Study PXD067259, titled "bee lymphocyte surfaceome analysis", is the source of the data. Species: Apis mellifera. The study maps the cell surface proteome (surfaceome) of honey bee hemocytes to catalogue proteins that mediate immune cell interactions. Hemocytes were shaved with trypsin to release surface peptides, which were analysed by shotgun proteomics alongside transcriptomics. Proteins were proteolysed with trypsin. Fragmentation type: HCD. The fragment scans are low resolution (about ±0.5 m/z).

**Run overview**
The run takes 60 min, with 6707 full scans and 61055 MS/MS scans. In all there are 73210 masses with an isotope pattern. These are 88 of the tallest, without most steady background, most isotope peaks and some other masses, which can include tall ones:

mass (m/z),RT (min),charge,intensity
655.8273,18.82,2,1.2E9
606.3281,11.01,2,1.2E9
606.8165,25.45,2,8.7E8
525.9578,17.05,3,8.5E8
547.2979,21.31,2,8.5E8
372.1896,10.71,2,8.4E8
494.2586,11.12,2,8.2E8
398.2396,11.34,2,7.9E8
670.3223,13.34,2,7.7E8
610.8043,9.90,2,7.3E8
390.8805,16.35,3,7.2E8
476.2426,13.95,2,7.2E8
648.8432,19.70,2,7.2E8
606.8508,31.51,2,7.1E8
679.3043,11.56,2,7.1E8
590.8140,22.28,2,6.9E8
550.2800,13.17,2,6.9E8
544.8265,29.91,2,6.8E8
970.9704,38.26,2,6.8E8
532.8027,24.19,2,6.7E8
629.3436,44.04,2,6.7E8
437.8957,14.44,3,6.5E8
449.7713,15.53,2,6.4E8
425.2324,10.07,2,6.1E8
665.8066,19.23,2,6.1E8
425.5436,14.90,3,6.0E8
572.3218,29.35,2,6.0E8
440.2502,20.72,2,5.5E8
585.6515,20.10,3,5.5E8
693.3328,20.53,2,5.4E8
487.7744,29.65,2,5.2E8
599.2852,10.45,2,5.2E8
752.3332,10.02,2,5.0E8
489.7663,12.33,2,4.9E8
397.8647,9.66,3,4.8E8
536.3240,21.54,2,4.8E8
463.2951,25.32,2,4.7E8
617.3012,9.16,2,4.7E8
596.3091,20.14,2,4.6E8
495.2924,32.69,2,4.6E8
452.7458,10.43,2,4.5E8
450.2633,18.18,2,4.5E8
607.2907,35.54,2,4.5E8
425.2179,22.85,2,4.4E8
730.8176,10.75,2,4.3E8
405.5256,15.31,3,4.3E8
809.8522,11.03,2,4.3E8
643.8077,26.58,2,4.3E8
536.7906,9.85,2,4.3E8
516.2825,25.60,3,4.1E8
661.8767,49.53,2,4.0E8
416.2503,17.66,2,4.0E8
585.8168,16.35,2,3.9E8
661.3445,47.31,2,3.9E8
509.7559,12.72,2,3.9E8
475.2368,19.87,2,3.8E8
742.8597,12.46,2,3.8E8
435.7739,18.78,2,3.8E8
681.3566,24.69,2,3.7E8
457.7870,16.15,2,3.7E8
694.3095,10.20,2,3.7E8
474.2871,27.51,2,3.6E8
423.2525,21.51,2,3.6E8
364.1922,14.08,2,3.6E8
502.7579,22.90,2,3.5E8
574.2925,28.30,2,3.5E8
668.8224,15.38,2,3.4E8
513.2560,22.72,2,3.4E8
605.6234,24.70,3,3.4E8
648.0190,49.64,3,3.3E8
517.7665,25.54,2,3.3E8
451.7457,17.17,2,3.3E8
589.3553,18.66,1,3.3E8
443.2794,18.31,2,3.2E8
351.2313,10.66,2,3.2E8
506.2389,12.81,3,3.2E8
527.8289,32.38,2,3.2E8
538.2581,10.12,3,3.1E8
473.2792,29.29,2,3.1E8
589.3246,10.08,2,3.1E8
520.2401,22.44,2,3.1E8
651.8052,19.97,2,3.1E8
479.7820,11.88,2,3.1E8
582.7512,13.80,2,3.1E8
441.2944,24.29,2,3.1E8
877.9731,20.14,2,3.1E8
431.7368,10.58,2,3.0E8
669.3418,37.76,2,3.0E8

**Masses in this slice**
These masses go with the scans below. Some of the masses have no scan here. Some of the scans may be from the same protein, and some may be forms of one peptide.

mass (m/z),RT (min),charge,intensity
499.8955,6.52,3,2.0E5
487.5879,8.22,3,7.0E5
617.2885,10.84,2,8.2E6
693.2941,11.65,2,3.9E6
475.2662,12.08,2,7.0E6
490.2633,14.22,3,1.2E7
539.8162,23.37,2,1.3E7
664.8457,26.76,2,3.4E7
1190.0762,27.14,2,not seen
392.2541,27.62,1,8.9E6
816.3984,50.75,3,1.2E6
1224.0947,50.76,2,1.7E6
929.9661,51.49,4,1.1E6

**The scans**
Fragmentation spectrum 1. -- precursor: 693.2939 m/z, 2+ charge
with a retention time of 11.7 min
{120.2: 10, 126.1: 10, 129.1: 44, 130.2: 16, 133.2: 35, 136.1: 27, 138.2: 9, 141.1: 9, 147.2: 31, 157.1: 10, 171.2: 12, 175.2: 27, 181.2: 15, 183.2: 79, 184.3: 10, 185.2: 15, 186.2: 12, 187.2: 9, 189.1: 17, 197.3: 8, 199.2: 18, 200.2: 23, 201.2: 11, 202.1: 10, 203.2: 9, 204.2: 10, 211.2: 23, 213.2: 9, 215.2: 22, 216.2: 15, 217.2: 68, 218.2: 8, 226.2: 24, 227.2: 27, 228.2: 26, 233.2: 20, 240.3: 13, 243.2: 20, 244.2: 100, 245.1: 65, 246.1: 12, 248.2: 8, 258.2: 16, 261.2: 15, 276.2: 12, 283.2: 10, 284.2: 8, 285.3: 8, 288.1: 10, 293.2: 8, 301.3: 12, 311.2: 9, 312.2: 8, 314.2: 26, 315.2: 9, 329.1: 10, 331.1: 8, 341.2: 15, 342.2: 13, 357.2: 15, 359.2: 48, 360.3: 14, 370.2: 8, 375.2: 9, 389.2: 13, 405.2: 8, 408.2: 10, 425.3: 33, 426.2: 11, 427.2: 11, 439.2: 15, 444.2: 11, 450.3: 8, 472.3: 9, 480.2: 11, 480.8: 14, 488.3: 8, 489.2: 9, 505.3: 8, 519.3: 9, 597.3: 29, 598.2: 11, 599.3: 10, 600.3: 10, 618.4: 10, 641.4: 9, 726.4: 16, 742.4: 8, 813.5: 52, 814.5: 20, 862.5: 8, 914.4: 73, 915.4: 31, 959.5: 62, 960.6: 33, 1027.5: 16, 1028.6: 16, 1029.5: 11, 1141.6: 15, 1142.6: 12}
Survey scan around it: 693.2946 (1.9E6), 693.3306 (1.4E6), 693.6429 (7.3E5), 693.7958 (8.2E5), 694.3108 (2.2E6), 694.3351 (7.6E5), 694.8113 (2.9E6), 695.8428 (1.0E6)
Likeliest peptide: DENLTSEGDSYR (99%)
Protein: Eukaryotic translation initiation factor 4B (LOC409560, A0A7M7MKE6)
Peak assignments: 136.1 (immonium Y) | 157.1 (y1-H2O) | 175.2 (y1) | 217.2 (a2) | 227.2 (b2-H2O) | 331.1 (a3) | 341.2 (b3-H2O) | 359.2 (b3) | 360.3 (b3 isotope) | 408.2 (y3-NH3) | 425.3 (y3) | 426.2 (y3 isotope) | 472.3 (b4) | 597.3 (y5) | 598.2 (y5 isotope) | 726.4 (y6) | 813.5 (y7) | 814.5 (y7 isotope) | 914.4 (y8) | 915.4 (y8 isotope) | 1027.5 (y9) | 1141.6 (y10) | 1142.6 (y10 isotope)

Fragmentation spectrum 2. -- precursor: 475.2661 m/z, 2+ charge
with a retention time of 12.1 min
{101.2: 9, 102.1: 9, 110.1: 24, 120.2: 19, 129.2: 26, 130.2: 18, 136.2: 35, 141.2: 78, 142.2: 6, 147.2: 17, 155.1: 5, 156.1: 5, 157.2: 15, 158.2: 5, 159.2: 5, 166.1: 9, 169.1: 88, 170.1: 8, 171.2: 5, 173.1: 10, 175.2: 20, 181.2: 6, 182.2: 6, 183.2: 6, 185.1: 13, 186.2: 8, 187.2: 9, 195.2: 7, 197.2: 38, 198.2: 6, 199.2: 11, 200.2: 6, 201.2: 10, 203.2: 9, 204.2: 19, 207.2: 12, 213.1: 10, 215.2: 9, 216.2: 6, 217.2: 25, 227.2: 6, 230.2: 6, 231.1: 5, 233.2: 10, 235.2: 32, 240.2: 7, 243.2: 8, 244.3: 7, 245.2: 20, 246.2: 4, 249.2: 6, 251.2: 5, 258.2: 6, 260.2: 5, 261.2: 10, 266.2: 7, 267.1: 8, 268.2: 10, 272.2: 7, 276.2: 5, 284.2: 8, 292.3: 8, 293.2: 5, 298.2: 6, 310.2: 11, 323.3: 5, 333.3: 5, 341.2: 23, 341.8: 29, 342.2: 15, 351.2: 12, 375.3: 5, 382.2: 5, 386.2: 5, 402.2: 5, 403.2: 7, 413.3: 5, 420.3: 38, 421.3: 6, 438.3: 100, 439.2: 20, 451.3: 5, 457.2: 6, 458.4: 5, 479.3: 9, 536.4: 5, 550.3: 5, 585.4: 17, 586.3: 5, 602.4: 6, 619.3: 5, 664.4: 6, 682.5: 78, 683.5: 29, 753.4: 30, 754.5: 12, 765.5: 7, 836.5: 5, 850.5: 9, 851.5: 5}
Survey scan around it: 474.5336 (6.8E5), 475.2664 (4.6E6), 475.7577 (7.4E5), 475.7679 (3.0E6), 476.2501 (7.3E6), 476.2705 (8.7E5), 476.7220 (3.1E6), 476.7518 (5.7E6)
Likeliest peptide: VPAPFPHGK (99%)
Protein: Larval-specific very high density lipoprotein precursor (726182, A0A7M6UWP8)
Peak assignments: 110.1 (immonium H) | 120.2 (immonium F) | 129.2 (y1-H2O) | 147.2 (y1) | 169.1 (a2) | 197.2 (b2) | 204.2 (y2) | 240.2 (a3) | 268.2 (b3) | 323.3 (y3-H2O) | 341.2 (y3) | 341.8 (y6++) | 438.3 (y4) | 439.2 (y4 isotope) | 585.4 (y5) | 586.3 (y5 isotope) | 664.4 (y6-H2O) | 682.5 (y6) | 683.5 (y6 isotope) | 753.4 (y7) | 754.5 (y7 isotope) | 850.5 (y8) | 851.5 (y8 isotope)

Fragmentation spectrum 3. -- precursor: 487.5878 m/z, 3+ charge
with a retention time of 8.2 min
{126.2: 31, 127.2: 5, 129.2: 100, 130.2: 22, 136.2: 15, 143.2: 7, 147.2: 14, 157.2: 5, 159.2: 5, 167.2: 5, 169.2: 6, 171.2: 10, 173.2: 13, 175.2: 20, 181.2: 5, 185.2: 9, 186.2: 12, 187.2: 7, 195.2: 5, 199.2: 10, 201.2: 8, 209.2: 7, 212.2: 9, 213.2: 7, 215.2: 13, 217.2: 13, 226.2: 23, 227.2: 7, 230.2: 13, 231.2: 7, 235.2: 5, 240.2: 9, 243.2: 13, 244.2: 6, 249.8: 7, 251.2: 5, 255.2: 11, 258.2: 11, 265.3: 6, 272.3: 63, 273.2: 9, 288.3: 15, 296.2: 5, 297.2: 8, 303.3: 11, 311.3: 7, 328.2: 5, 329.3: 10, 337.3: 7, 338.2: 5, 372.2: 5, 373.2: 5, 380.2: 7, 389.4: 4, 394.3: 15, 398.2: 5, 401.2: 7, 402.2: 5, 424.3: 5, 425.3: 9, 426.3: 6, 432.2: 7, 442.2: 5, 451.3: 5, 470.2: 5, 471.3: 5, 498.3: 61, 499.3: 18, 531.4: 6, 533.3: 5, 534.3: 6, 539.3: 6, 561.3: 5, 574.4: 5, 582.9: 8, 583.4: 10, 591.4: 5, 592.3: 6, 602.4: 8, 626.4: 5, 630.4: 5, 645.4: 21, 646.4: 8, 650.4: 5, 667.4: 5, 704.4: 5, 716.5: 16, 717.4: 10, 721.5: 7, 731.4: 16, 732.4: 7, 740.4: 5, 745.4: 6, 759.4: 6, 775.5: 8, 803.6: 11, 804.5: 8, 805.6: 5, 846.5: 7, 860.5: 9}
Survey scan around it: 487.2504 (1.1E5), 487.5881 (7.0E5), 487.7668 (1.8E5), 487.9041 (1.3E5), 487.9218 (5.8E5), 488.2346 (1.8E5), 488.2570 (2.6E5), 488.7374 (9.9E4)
Likeliest peptide: (-17.03)-QGKPPTENKPEPR (99%)
Protein: Eukaryotic translation initiation factor 4B (LOC409560, A0A7M7MKE6)
Peak assignments: 169.2 (b2) | 175.2 (y1) | 201.2 (y3++) | 255.2 (y2-NH3) | 272.3 (y2) | 297.2 (b3) | 394.3 (b4) | 401.2 (y3) | 498.3 (y4) | 499.3 (y4 isotope) | 592.3 (b6) | 626.4 (y5) | 721.5 (b7) | 740.4 (y6)

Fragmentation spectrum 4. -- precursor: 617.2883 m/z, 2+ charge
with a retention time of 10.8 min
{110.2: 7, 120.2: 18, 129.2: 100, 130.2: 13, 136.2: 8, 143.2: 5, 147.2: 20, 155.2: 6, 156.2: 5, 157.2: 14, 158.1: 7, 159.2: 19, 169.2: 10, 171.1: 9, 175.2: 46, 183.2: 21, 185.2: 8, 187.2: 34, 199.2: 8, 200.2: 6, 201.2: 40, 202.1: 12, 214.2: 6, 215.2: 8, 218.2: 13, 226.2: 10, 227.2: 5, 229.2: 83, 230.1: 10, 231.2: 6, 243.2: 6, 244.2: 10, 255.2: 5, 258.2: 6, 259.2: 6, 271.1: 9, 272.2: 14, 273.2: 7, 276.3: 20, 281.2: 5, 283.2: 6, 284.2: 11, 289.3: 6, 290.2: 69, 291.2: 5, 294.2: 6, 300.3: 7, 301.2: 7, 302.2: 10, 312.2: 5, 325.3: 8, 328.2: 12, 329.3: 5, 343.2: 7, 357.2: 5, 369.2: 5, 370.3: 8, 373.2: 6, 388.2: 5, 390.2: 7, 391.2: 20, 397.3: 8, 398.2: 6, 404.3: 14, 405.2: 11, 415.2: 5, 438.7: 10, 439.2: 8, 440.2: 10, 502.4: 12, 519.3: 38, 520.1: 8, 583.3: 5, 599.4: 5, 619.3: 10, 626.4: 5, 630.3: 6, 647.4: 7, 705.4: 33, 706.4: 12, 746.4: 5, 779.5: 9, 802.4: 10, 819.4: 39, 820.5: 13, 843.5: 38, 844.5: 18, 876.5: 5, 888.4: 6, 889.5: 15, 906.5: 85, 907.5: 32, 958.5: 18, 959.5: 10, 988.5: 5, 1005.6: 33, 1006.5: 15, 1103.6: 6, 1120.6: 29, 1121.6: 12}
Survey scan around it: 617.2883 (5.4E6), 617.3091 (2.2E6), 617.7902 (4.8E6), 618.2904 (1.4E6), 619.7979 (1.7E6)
Likeliest peptide: IDVSNSVNDDR (99%)
Protein: Eukaryotic translation initiation factor 4B (LOC409560, A0A7M7MKE6)
Peak assignments: 157.2 (y1-H2O) | 175.2 (y1) | 201.2 (a2) | 229.2 (b2) | 272.2 (y2-H2O) | 290.2 (y2) | 300.3 (a3) | 328.2 (b3) | 388.2 (y3-NH3) | 397.3 (b4-H2O) | 405.2 (y3) | 519.3 (y4) | 520.1 (y4 isotope) | 599.4 (b6-NH3) | 705.4 (y6) | 706.4 (y6 isotope) | 802.4 (y7-NH3) | 819.4 (y7) | 820.5 (y7 isotope) | 888.4 (y8-H2O) | 906.5 (y8) | 907.5 (y8 isotope) | 988.5 (y9-NH3) | 1005.6 (y9) | 1006.5 (y9 isotope) | 1103.6 (y10-NH3) | 1120.6 (y10) | 1121.6 (y10 isotope)

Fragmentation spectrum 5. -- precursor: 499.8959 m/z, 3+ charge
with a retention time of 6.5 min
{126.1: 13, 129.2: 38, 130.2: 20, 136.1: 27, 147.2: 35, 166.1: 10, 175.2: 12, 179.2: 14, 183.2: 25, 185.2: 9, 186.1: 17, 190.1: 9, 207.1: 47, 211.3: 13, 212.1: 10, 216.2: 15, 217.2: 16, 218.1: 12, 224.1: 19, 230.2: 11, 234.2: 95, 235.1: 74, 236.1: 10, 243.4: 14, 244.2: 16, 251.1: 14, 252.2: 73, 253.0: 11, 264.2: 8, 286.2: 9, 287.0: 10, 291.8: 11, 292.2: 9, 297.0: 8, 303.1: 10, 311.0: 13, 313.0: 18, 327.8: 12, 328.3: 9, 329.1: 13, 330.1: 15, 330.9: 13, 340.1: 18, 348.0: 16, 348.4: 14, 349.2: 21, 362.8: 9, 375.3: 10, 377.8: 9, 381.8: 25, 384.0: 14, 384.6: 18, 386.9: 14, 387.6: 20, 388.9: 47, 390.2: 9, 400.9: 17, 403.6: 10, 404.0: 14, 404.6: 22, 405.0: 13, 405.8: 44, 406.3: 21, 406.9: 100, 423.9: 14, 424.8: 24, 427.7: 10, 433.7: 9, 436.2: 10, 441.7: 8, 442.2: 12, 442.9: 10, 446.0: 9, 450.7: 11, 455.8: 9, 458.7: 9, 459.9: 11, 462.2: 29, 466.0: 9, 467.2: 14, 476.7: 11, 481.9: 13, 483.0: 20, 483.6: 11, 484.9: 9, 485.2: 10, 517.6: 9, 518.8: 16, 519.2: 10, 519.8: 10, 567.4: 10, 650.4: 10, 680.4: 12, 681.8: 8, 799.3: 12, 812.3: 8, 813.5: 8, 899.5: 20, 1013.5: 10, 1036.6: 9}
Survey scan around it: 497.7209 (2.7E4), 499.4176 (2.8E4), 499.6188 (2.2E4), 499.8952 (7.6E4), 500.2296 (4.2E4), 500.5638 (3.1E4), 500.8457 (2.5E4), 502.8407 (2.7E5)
Likeliest peptide: NHPIHSDQYGDSK (99%)
Protein: Eukaryotic translation initiation factor 4B (LOC409560, A0A7M7MKE6)
Peak assignments: 129.2 (y1-H2O) | 136.1 (immonium Y) | 147.2 (y1) | 175.2 (b3++ or y3++) | 216.2 (y2-H2O) | 217.2 (y2-NH3) | 224.1 (a2) | 234.2 (y2) | 252.2 (b2) | 349.2 (y3 or b3) | 406.3 (y4) | 406.9 (y7++) | 462.2 (b4 or y12+++) | 518.8 (y9++) | 812.3 (y7) | 899.5 (y8)

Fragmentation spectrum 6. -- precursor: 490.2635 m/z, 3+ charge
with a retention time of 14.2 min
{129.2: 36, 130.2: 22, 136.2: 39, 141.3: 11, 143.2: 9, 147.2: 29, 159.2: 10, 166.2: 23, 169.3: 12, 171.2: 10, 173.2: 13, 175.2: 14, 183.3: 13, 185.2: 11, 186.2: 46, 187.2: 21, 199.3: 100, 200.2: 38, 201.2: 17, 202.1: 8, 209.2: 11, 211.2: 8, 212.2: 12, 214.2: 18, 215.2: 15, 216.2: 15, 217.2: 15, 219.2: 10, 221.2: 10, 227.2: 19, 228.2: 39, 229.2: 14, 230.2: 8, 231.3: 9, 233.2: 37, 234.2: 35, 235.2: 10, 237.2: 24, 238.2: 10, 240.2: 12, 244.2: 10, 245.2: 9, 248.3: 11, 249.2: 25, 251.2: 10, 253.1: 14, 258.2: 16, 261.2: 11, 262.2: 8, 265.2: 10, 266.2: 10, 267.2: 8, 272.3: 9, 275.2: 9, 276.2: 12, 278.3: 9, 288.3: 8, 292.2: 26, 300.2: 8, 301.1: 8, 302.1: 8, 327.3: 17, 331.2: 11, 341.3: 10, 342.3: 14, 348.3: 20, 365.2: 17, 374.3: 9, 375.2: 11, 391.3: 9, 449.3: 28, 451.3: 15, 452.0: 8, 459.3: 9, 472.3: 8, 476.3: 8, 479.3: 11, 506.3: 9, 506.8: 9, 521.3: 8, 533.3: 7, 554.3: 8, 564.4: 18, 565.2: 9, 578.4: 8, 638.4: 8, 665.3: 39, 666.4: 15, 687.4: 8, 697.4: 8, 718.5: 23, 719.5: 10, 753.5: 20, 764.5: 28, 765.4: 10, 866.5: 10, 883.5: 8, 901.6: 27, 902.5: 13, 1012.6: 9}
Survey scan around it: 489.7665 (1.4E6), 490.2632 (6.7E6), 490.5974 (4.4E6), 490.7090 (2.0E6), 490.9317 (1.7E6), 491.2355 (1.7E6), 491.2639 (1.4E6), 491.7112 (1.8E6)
Likeliest peptide: LLNVQHVTDTNSK (99%)
Protein: Larval-specific very high density lipoprotein precursor (726182, A0A7M6UWP8)
Peak assignments: 129.2 (y1-H2O) | 147.2 (y1) | 199.3 (a2) | 209.2 (b2-H2O) | 216.2 (y2-H2O) | 227.2 (b2) | 234.2 (y2) | 331.2 (y3-NH3) | 341.3 (b3) | 348.3 (y3) | 449.3 (y4) | 451.3 (y8++) | 564.4 (y5) | 565.2 (y5 isotope) | 665.3 (y6) | 666.4 (y6 isotope) | 687.4 (b6-H2O) | 764.5 (y7) | 765.4 (y7 isotope) | 883.5 (y8-H2O) | 901.6 (y8) | 902.5 (y8 isotope)

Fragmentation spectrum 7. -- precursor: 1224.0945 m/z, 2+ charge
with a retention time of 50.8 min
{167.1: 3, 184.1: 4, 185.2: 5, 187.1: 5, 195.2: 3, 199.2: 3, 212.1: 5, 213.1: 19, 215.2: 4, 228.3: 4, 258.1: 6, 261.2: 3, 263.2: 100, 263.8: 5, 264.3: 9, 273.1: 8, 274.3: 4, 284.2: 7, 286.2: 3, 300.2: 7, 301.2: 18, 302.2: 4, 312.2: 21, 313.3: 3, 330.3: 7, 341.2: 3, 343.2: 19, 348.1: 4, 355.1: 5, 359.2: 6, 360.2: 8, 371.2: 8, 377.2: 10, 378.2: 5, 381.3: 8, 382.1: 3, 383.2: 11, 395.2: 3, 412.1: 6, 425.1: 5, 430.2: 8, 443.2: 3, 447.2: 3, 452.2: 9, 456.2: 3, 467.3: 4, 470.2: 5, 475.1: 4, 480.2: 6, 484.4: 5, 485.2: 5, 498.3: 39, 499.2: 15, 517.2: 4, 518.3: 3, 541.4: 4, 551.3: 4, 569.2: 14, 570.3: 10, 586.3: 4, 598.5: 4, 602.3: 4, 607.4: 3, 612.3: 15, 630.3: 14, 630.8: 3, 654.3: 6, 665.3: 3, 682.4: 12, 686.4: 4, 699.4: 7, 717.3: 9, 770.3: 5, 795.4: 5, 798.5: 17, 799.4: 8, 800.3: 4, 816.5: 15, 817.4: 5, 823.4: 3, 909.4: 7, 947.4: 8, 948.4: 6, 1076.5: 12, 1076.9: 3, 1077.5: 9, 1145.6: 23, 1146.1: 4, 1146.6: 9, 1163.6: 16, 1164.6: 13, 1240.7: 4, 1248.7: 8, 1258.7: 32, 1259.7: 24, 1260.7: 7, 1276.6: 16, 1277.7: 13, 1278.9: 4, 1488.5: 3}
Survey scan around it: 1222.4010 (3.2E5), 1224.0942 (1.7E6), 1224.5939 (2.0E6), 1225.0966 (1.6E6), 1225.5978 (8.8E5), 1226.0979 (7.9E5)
Likeliest peptide: HYESLSVMESIPDVADAILNPF (99%)
Protein: Larval-specific very high density lipoprotein precursor (726182, A0A7M6UWP8)
Peak assignments: 263.2 (y2) | 273.1 (a2) | 301.2 (b2) | 359.2 (y3-H2O) | 360.2 (y3-NH3) | 377.2 (y3) | 430.2 (b3) | 602.3 (a5) | 612.3 (b5-H2O) | 630.3 (b5) | 699.4 (b6-H2O) | 717.3 (b6) | 798.5 (b7-H2O) | 799.4 (b7-H2O isotope) | 816.5 (b7) | 817.4 (b7 isotope) | 947.4 (b8) | 948.4 (b8 isotope) | 1076.5 (b9) | 1145.6 (b10-H2O) | 1163.6 (b10) | 1164.6 (b10 isotope) | 1258.7 (b11-H2O) | 1259.7 (b11-H2O isotope) | 1276.6 (b11) | 1277.7 (b11 isotope)

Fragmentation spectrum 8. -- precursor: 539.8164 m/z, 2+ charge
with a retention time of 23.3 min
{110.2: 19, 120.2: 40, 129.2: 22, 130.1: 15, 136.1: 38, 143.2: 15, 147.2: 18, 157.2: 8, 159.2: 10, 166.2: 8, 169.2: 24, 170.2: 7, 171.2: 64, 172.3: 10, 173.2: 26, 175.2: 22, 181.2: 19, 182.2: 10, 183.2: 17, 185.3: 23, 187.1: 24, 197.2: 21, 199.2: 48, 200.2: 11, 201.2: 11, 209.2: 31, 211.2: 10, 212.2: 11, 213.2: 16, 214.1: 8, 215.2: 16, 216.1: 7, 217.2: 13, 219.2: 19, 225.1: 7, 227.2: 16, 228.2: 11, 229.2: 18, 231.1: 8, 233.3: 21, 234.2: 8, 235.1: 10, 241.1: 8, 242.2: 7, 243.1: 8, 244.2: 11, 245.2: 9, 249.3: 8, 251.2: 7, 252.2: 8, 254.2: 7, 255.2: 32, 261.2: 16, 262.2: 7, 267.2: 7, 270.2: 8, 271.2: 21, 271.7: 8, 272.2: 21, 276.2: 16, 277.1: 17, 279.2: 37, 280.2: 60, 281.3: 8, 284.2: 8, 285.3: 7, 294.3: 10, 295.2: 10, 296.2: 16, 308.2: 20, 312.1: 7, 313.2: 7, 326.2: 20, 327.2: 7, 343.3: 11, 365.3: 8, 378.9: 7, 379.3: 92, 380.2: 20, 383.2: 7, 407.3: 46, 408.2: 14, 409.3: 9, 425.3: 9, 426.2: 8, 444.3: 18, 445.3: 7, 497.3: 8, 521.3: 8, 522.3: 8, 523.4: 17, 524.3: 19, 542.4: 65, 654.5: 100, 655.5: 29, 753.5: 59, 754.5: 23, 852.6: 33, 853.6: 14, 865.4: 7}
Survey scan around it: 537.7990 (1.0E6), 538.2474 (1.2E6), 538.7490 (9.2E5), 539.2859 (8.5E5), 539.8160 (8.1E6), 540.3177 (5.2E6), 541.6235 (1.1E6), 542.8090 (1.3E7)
Likeliest peptide: EPVVLPTAPR (99%)
Protein: Eukaryotic translation initiation factor 4B (LOC409560, A0A7M7MKE6)
Peak assignments: 157.2 (y1-H2O) | 175.2 (y1) | 199.2 (a2) | 209.2 (b2-H2O) | 227.2 (b2) | 254.2 (y2-H2O) | 255.2 (y2-NH3) | 271.2 (y5++) | 272.2 (y2) | 308.2 (b3-H2O) | 326.2 (b3) | 343.3 (y3) | 407.3 (b4-H2O) | 408.2 (b4-H2O isotope) | 425.3 (b4) | 444.3 (y4) | 445.3 (y4 isotope) | 523.4 (y5-H2O) | 524.3 (y5-NH3) | 654.5 (y6) | 655.5 (y6 isotope) | 753.5 (y7) | 754.5 (y7 isotope) | 852.6 (y8) | 853.6 (y8 isotope)

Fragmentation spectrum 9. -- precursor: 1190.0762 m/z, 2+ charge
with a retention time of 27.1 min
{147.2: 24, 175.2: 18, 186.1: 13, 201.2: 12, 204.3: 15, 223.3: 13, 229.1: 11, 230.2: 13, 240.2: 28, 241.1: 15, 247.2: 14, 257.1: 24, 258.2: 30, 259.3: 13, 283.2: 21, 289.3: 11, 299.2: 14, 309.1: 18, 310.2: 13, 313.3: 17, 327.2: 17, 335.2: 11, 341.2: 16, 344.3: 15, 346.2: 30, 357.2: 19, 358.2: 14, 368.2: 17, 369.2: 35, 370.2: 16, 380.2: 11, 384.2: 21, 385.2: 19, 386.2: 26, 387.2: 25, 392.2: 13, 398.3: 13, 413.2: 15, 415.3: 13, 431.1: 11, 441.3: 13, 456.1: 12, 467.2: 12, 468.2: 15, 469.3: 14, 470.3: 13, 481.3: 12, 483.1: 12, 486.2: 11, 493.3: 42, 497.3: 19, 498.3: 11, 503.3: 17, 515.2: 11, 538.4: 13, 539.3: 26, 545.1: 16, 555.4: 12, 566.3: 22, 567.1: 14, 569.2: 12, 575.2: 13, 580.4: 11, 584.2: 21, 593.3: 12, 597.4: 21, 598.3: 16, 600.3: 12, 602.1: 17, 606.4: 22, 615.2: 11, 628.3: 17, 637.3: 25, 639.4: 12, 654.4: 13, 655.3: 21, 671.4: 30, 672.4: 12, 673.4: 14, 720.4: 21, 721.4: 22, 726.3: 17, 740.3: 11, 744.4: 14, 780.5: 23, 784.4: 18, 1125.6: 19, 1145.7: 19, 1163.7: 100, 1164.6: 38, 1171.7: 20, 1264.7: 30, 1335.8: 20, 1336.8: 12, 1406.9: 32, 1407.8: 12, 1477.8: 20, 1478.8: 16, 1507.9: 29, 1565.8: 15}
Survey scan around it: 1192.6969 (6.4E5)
Likeliest peptide: EEQQSAAQTAATPASSTNIFGAAK (99%)
Protein: Eukaryotic translation initiation factor 4B (LOC409560, A0A7M7MKE6)
Peak assignments: 147.2 (y1) | 201.2 (y2-NH3) | 289.3 (y3) | 346.2 (y4) | 369.2 (b3-H2O) | 387.2 (b3) | 493.3 (y5) | 497.3 (b4-H2O) | 515.2 (b4) | 584.2 (b5-H2O) | 606.4 (y6) | 655.3 (b6-H2O) | 673.4 (b6) | 720.4 (y7) | 726.3 (b7-H2O) | 744.4 (b7) | 1125.6 (y23++) | 1145.7 (y12-H2O) | 1163.7 (y12) | 1164.6 (y12 isotope) | 1264.7 (y13) | 1335.8 (y14) | 1336.8 (y14 isotope) | 1406.9 (y15) | 1407.8 (y15 isotope) | 1507.9 (y16)

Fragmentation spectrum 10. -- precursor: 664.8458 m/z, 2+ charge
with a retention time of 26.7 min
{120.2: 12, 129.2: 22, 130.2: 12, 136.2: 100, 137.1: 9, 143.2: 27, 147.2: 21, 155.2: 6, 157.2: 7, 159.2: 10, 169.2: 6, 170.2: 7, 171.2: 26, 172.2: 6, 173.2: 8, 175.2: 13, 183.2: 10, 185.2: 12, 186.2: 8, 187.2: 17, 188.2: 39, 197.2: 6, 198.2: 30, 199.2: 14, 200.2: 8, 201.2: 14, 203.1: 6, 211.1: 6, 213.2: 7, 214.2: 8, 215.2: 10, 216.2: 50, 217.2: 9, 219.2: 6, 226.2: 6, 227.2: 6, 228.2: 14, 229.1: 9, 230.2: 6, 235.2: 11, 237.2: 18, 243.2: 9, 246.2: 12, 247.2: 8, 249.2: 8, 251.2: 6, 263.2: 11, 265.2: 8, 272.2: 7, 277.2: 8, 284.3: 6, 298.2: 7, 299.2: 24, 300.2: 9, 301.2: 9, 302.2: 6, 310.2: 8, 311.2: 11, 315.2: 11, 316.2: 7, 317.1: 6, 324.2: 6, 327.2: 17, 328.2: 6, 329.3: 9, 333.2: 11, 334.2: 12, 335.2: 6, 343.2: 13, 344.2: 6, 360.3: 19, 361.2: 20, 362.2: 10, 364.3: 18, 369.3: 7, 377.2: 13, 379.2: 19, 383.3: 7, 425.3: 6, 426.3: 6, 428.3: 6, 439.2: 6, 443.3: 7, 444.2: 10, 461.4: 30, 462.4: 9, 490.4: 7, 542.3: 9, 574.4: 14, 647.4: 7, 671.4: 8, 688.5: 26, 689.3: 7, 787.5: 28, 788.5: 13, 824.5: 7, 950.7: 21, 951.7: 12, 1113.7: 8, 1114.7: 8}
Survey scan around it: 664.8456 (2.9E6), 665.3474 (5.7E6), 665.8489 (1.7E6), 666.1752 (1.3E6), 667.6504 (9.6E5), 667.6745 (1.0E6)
Likeliest peptide: NTYYVNLTNVK (99%)
Protein: Larval-specific very high density lipoprotein precursor (726182, A0A7M6UWP8)
Peak assignments: 129.2 (y1-H2O) | 136.2 (immonium Y) | 147.2 (y1) | 188.2 (a2) | 198.2 (b2-H2O) | 216.2 (b2) | 228.2 (y2-H2O) | 246.2 (y2) | 360.3 (y3) | 361.2 (b3-H2O) | 379.2 (b3) | 443.3 (y4-H2O) | 461.4 (y4) | 462.4 (y4 isotope) | 542.3 (b4) | 574.4 (y5) | 671.4 (y6-NH3) | 688.5 (y6) | 689.3 (y6 isotope) | 787.5 (y7) | 788.5 (y7 isotope) | 950.7 (y8) | 951.7 (y8 isotope) | 1113.7 (y9)

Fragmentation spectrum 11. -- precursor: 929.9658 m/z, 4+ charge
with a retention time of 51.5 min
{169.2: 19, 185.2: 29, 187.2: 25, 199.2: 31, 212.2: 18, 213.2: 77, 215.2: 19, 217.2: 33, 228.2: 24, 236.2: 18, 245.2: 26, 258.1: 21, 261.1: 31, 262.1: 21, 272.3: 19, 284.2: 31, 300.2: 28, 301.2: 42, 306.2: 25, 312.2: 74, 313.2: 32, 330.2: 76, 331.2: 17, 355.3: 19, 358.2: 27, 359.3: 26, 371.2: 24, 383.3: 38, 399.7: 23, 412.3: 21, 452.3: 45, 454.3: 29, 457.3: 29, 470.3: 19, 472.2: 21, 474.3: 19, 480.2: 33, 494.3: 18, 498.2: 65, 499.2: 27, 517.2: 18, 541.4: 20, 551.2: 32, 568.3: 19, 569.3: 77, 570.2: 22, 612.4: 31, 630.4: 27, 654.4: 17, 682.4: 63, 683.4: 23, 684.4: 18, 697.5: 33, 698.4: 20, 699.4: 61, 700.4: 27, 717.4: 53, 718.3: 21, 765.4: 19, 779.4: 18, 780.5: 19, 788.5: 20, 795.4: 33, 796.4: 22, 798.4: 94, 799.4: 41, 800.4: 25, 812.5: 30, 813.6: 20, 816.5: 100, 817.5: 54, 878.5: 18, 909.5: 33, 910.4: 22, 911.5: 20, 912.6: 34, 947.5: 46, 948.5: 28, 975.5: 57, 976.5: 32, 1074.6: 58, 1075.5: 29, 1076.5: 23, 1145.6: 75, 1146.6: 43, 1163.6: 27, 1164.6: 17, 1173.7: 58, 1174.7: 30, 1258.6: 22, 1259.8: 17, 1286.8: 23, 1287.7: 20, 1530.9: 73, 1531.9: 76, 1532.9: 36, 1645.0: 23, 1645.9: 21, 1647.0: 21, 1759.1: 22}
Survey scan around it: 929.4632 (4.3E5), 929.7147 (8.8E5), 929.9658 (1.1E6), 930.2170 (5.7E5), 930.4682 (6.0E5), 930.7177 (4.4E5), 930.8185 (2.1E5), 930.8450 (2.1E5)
Likeliest peptide: HYESLSVMESIPDVADAILNPFLVVYDENGHLK selected as M+2 (95%)
Protein: Larval-specific very high density lipoprotein precursor (726182, A0A7M6UWP8)
Peak assignments: 199.2 (y3++) | 301.2 (b2) | 412.3 (b3-H2O) | 454.3 (y4) | 474.3 (b8++) | 517.2 (b4) | 568.3 (y5) | 630.4 (b5) | 697.5 (y6) | 699.4 (b6-H2O) | 700.4 (b6-H2O isotope) | 717.4 (b6) | 718.3 (b6 isotope) | 798.4 (b7-H2O) | 799.4 (b7-H2O isotope) | 812.5 (y7) | 813.6 (y7 isotope) | 816.5 (b7) | 817.5 (b7 isotope) | 878.5 (b16-H2O++) | 947.5 (b8) | 948.5 (b8 isotope) | 975.5 (y8) | 976.5 (y8 isotope) | 1074.6 (y9) | 1075.5 (y9 isotope) | 1145.6 (b10-H2O) | 1146.6 (b10-H2O isotope) | 1163.6 (b10) | 1164.6 (b10 isotope) | 1173.7 (y10) | 1174.7 (y10 isotope) | 1258.6 (b11-H2O) | 1259.8 (b11-H2O isotope) | 1286.8 (y11) | 1287.7 (y11 isotope) | 1530.9 (y13) | 1531.9 (y13 isotope) | 1645.0 (y14) | 1645.9 (y14 isotope)

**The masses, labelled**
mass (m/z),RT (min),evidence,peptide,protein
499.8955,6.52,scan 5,NHPIHSDQYGDSK,Eukaryotic translation initiation factor 4B (A0A7M7MKE6)
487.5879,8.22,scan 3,(-17.03)-QGKPPTENKPEPR,Eukaryotic translation initiation factor 4B (A0A7M7MKE6)
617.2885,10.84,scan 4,IDVSNSVNDDR,Eukaryotic translation initiation factor 4B (A0A7M7MKE6)
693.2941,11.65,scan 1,DENLTSEGDSYR,Eukaryotic translation initiation factor 4B (A0A7M7MKE6)
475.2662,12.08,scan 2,VPAPFPHGK,Larval-specific very high density lipoprotein precursor (A0A7M6UWP8)
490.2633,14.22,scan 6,LLNVQHVTDTNSK,Larval-specific very high density lipoprotein precursor (A0A7M6UWP8)
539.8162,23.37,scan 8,EPVVLPTAPR,Eukaryotic translation initiation factor 4B (A0A7M7MKE6)
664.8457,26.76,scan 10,NTYYVNLTNVK,Larval-specific very high density lipoprotein precursor (A0A7M6UWP8)
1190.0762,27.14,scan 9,EEQQSAAQTAATPASSTNIFGAAK,Eukaryotic translation initiation factor 4B (A0A7M7MKE6)
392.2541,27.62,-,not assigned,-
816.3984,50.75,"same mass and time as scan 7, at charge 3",HYESLSVMESIPDVADAILNPF,Larval-specific very high density lipoprotein precursor (A0A7M6UWP8)
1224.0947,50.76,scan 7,HYESLSVMESIPDVADAILNPF,Larval-specific very high density lipoprotein precursor (A0A7M6UWP8)
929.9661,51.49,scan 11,HYESLSVMESIPDVADAILNPFLVVYDENGHLK selected as M+2,Larval-specific very high density lipoprotein precursor (A0A7M6UWP8)

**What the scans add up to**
- Scans 1, 3, 4, 5, 8 and 9: 6 peptides of Eukaryotic translation initiation factor 4B (LOC409560, A0A7M7MKE6). These scans cover residues 56-65, 152-162, 192-203, 291-303, 324-347 and 422-434 of its 502 residues.
- Scans 2, 6, 7, 10 and 11: 5 peptides of Larval-specific very high density lipoprotein precursor (726182, A0A7M6UWP8). These scans cover residues 17-25, 53-76 and 86-118 of its 1507 residues.